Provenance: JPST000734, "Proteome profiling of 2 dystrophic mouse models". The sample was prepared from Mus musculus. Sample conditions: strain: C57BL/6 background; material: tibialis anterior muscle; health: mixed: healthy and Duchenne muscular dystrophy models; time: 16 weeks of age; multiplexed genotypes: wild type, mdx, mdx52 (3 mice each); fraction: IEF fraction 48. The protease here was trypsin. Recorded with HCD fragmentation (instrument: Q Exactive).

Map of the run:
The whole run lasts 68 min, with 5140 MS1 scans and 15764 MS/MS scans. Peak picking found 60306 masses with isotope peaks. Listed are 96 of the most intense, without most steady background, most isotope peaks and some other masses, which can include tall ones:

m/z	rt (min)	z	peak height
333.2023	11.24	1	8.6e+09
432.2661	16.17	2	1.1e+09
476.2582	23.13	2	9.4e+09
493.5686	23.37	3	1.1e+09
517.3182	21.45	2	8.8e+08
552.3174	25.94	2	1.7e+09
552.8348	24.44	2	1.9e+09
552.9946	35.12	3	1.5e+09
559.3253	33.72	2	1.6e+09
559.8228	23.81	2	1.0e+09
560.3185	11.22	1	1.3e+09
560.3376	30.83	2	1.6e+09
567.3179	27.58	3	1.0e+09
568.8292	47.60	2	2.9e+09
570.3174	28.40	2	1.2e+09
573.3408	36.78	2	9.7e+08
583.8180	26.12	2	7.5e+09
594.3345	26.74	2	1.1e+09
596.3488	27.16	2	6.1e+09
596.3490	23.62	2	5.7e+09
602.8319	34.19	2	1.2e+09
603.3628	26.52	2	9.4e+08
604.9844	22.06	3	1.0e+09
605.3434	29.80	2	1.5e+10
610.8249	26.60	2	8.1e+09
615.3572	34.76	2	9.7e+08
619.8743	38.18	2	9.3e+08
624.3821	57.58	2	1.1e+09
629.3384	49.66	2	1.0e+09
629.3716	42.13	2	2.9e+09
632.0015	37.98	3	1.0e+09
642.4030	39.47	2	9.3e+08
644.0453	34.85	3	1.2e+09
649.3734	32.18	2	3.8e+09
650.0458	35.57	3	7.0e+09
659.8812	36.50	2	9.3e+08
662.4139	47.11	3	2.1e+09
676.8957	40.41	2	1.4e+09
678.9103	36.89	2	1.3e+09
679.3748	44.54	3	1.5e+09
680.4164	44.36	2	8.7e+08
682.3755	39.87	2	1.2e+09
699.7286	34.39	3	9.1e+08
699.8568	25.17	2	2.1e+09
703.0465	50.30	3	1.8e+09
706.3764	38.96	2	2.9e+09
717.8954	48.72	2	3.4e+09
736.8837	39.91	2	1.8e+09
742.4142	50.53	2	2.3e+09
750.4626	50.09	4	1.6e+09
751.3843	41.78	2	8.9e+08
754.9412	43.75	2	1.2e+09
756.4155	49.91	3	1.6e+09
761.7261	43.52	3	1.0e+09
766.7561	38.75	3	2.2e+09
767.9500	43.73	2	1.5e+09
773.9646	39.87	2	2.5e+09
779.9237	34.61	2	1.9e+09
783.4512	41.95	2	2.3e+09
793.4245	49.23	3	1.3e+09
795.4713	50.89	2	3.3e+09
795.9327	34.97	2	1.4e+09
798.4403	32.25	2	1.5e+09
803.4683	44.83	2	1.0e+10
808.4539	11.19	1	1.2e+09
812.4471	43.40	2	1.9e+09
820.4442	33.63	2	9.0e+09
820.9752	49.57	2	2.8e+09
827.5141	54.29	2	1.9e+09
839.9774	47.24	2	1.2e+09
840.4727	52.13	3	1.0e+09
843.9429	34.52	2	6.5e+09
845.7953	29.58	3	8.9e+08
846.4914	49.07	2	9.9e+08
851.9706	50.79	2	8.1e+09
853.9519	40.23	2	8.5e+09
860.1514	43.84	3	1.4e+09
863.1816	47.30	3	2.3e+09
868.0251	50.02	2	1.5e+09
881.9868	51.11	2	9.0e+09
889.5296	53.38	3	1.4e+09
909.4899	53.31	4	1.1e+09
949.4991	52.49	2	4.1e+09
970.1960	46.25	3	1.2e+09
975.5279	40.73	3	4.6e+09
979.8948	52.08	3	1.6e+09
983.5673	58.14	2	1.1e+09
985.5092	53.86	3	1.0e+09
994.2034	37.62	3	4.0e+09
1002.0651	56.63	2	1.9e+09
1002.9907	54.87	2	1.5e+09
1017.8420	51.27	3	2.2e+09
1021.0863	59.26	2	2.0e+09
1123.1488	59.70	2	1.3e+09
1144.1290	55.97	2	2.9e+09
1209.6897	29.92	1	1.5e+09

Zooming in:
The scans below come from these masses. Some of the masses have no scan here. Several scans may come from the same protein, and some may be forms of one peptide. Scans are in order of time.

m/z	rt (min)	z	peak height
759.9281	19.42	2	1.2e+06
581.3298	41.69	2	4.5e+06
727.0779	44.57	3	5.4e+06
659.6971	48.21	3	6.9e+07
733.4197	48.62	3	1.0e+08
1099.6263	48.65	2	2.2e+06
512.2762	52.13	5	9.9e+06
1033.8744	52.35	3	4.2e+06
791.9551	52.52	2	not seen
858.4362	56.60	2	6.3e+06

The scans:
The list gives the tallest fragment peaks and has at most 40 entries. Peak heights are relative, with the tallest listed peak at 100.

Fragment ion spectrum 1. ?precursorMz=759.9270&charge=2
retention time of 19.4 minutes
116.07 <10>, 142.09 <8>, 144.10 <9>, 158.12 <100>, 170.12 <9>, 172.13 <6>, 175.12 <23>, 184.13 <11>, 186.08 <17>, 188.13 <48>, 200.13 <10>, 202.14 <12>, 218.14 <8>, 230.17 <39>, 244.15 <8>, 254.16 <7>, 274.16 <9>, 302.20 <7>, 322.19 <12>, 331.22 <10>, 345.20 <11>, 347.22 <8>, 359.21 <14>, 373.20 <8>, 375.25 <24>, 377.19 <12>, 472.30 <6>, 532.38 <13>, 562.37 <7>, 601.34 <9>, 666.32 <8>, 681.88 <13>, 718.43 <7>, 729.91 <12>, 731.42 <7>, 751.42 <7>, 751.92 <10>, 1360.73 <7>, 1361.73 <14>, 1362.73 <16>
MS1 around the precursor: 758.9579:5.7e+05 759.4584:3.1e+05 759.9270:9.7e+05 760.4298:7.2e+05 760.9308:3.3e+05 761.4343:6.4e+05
What each peak is:
m/z 175.12: y1
m/z 532.38: y2
m/z 359.21: b1
m/z 472.30: b2
m/z 601.34: b3
m/z 331.22: a1
m/z 751.42: parent-17^2
m/z 230.17: whole tag
m/z 751.92: parent-17^2 isotope
Possible peptides:
1. (tmt)-ELEEQEK(tmt)R	highly likely
Source protein: Ubiquitin carboxyl-terminal hydrolase 47 (Usp47, Q8BY87)

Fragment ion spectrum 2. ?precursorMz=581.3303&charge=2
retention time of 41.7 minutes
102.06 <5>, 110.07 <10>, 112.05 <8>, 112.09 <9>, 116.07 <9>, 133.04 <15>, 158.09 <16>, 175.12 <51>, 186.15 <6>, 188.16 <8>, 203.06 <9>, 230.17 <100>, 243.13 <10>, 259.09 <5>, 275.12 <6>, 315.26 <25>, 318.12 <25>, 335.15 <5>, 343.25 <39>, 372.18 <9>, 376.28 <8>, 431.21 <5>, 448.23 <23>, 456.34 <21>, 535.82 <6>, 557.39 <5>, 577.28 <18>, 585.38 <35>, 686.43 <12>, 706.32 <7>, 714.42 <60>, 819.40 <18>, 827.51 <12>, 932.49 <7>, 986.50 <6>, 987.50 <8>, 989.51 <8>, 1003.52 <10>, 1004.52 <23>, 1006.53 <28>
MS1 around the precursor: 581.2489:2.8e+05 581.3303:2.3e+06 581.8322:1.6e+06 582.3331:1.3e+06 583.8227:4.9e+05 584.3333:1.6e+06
What each peak is:
m/z 175.12: y1
m/z 335.15: y2
m/z 448.23: y3
m/z 577.28: y4
m/z 706.32: y5
m/z 819.40: y6
m/z 343.25: b1
m/z 456.34: b2
m/z 585.38: b3
m/z 714.42: b4
m/z 827.51: b5
m/z 158.09: y1-17
m/z 318.12: y2-17
m/z 431.21: y3-17
m/z 315.26: a1
m/z 557.39: a3
m/z 686.43: a4
m/z 243.13: internal-IE
m/z 259.09: internal-EE
m/z 372.18: internal-IEE
m/z 102.06: immonium E
m/z 112.09: immonium R-17
m/z 133.04: immonium C(cam)
m/z 230.17: whole tag
Possible peptides:
1. (tmt)-IIEEIC(cam)R	almost certain
Source protein: E3 ubiquitin-protein ligase UBR3 (Ubr3, Q5U430)

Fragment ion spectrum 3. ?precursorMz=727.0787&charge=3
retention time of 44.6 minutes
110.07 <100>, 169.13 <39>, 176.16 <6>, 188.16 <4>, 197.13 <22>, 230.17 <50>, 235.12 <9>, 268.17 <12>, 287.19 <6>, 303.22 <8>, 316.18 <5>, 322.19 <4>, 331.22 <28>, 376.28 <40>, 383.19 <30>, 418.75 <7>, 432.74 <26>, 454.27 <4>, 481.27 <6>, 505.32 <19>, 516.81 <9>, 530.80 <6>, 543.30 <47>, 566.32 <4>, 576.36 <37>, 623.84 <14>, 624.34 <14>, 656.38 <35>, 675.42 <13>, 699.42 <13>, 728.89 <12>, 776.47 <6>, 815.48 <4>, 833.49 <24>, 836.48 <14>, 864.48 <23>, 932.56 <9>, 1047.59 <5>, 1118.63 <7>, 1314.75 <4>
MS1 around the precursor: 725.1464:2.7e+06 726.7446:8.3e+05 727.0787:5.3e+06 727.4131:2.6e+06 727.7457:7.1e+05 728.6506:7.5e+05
What each peak is:
m/z 376.28: y1
m/z 505.32: y2
m/z 675.42: y4
m/z 331.22: b1
m/z 543.30: b3
m/z 303.22: a1
m/z 230.17: whole tag
Possible peptides:
1. (tmt)-TDPSIM(ox)GGMIVRIGEK(tmt) with an M+1 precursor	less likely
2. (tmt)-TDPSIMGGM(ox)IVRIGEK(tmt) with an M+1 precursor	less likely
These differ only in where the modification sits.
Source protein: ATP synthase peripheral stalk subunit OSCP, mitochondrial (Atp5po, Q9DB20), if the peptide is right

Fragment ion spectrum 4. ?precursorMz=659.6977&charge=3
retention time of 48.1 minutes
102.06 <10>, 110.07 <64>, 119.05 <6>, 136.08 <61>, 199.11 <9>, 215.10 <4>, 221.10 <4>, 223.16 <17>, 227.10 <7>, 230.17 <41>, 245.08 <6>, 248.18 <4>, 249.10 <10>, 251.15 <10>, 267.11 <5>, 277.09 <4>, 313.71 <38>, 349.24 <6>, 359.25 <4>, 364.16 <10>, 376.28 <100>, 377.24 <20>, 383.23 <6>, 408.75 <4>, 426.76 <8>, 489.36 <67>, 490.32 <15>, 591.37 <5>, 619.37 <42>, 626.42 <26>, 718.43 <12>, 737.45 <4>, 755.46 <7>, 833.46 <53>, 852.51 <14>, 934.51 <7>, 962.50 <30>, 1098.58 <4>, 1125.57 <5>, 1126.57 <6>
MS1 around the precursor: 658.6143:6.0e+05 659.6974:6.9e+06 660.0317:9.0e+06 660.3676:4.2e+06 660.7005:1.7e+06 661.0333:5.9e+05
What each peak is:
m/z 376.28: y1
m/z 489.36: y2
m/z 626.42: y3
m/z 313.71: y3^2
m/z 755.46: y4
m/z 852.51: y5
m/z 426.76: y5^2
m/z 377.24: b1
m/z 490.32: b2
m/z 619.37: b3
m/z 718.43: b4
m/z 833.46: b5
m/z 962.50: b6
m/z 1125.57: b7
m/z 359.25: y1-17
m/z 737.45: y4-18
m/z 349.24: a1
m/z 591.37: a3
m/z 934.51: a6
m/z 199.11: internal-PE-28
m/z 215.10: internal-VD
m/z 223.16: internal-HI-28
m/z 227.10: internal-PE
m/z 245.08: internal-DE
m/z 249.10: internal-EH-18
m/z 251.15: internal-HI
m/z 267.11: internal-EH
m/z 364.16: internal-PEH
m/z 102.06: immonium E
m/z 110.07: immonium H
m/z 136.08: immonium Y
m/z 230.17: whole tag
m/z 1126.57: b7 isotope
Possible peptides:
1. (tmt)-FLEVDEYPEHIK(tmt)	almost certain
Source protein: Ubiquitin carboxyl-terminal hydrolase 47 (Usp47, Q8BY87)

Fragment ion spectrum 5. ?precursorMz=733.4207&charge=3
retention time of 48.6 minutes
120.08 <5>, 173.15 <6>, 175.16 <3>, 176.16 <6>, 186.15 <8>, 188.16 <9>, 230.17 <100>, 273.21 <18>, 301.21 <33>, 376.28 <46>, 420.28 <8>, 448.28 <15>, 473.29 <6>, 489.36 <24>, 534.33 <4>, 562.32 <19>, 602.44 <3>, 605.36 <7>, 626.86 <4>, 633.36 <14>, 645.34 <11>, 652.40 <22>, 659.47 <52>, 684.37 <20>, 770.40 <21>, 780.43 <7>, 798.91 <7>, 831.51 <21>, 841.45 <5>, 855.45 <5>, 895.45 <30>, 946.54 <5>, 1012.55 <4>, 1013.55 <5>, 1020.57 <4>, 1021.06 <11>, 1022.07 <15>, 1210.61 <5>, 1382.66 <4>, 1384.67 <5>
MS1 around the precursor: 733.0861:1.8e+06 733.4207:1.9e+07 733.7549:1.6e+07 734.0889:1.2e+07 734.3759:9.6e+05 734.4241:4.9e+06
What each peak is:
m/z 376.28: y1
m/z 489.36: y2
m/z 602.44: y3
m/z 659.47: y4
m/z 831.51: y6
m/z 946.54: y7
m/z 652.40: y8^2
m/z 301.21: b1
m/z 448.28: b2
m/z 562.32: b3
m/z 633.36: b4
m/z 780.43: b5
m/z 895.45: b6
m/z 626.86: b7^2
m/z 684.37: b8^2
m/z 770.40: b10^2
m/z 798.91: b11^2
m/z 855.45: b12^2
m/z 273.21: a1
m/z 420.28: a2
m/z 534.33: a3
m/z 605.36: a4
m/z 473.29: internal-DK(tmt)
m/z 645.34: internal-DK(tmt)DG
m/z 120.08: immonium F
m/z 230.17: whole tag
Possible peptides:
1. (tmt)-AFNAFDK(tmt)DGDGIIK(tmt)	almost certain
Source protein: Calpain-3 (Capn3, Q64691)

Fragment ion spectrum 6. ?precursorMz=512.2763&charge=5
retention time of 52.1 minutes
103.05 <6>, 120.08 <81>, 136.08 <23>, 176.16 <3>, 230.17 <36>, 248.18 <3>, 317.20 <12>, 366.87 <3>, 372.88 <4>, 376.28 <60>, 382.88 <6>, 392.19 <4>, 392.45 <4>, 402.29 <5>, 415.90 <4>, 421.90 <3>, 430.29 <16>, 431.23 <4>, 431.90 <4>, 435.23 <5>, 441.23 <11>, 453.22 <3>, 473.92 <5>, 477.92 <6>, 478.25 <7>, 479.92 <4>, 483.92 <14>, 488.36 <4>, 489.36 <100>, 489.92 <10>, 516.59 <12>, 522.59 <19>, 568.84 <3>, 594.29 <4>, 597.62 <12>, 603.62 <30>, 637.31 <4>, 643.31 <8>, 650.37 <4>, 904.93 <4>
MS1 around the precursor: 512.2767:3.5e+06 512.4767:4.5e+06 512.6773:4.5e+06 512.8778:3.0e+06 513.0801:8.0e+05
What each peak is:
m/z 376.28: y1
m/z 489.36: y2
m/z 317.20: b1
m/z 430.29: b2
m/z 650.37: b4
m/z 568.84: b6^2
m/z 904.93: b11^2
m/z 402.29: a2
m/z 120.08: immonium F
m/z 136.08: immonium Y
m/z 230.17: whole tag
Possible peptides:
1. (tmt)-SIYGEK(tmt)FEDENFILK(tmt) and a calcium ion in place of two protons (+37.947 Da), position not fixed by the fragments	highly likely
Source protein: Peptidyl-prolyl cis-trans isomerase A (Ppia, P17742)

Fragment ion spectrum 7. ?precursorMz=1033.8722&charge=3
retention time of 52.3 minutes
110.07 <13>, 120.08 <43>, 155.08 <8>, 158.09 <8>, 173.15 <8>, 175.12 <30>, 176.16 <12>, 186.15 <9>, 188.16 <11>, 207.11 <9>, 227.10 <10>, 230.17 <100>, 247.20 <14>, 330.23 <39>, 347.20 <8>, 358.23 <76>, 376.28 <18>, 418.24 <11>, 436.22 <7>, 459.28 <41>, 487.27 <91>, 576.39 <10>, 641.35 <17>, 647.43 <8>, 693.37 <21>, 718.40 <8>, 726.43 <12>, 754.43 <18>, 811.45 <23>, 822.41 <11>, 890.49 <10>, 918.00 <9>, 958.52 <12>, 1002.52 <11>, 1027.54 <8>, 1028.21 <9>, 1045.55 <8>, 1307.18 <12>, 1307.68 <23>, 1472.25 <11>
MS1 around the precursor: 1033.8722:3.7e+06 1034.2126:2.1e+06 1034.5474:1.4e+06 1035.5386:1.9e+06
What each peak is:
m/z 175.12: y1
m/z 347.20: y3
m/z 418.24: y4
m/z 693.37: y6
m/z 822.41: y7
m/z 718.40: y10^2
m/z 1307.18: y21^2
m/z 358.23: b1
m/z 487.27: b2
m/z 641.35: b4
m/z 754.43: b5
m/z 811.45: b6
m/z 958.52: b7
m/z 1045.55: b8
m/z 158.09: y1-17
m/z 1027.54: b8-18
m/z 330.23: a1
m/z 459.28: a2
m/z 726.43: a5
m/z 1028.21: parent-17^3
m/z 155.08: internal-PG
m/z 227.10: internal-EP
m/z 120.08: immonium F
m/z 230.17: whole tag
m/z 1307.68: y21^2 isotope
Possible peptides:
1. (tmt)-QEPGLGFSFELTEQQK(tmt)EFQATAR	highly likely
Source protein: Medium-chain specific acyl-CoA dehydrogenase, mitochondrial (Acadm, P45952)

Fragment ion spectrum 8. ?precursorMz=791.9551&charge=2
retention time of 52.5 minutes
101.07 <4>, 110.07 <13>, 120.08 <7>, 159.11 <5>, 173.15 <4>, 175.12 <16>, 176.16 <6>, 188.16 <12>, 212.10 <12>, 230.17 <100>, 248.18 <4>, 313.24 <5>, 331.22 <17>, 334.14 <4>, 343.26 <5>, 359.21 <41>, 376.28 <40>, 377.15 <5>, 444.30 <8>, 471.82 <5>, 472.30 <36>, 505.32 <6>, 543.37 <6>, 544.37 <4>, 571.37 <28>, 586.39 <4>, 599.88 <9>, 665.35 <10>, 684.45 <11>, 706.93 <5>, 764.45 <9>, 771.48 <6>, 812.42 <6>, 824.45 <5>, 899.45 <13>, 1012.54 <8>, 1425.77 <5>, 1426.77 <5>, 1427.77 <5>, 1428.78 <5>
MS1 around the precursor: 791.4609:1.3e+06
What each peak is:
m/z 376.28: y1
m/z 505.32: y2
m/z 665.35: y3
m/z 812.42: y4
m/z 899.45: y5
m/z 1012.54: y6
m/z 359.21: b1
m/z 472.30: b2
m/z 571.37: b3
m/z 684.45: b4
m/z 771.48: b5
m/z 331.22: a1
m/z 444.30: a2
m/z 543.37: a3
m/z 120.08: immonium F
m/z 230.17: whole tag
Possible peptides:
1. (tmt)-ELVLSFC(cam)EK(tmt)	highly likely
Source protein: BRCA2 and CDKN1A-interacting protein (Bccip, Q9CWI3)

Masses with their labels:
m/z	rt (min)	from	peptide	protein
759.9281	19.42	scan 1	(tmt)-ELEEQEK(tmt)R	Usp47
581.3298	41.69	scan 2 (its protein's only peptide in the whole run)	(tmt)-IIEEIC(cam)R	Ubr3 (rests on one peptide)
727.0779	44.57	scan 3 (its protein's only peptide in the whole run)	(tmt)-TDPSIM(ox)GGMIVRIGEK(tmt) with an M+1 precursor (only a guess)	Atp5po, if the peptide is right (rests on one peptide)
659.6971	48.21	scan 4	(tmt)-FLEVDEYPEHIK(tmt)	Usp47
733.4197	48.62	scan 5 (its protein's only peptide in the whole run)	(tmt)-AFNAFDK(tmt)DGDGIIK(tmt)	Capn3 (rests on one peptide)
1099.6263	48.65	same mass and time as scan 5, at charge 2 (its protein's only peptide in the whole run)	(tmt)-AFNAFDK(tmt)DGDGIIK(tmt)	Capn3 (rests on one peptide)
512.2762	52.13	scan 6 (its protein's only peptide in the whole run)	(tmt)-SIYGEK(tmt)FEDENFILK(tmt), carrying a calcium ion in place of two protons (+37.947 Da) at an undetermined site	Ppia (rests on one peptide)
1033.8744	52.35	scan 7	(tmt)-QEPGLGFSFELTEQQK(tmt)EFQATAR	Acadm
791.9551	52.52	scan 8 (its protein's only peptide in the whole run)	(tmt)-ELVLSFC(cam)EK(tmt)	Bccip (rests on one peptide)
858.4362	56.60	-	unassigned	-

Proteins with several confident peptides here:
- Scans 1 and 4: 2 peptides of Ubiquitin carboxyl-terminal hydrolase 47 (Usp47, Q8BY87). These scans cover residues 572-583 and 591-598 of its 1376 residues.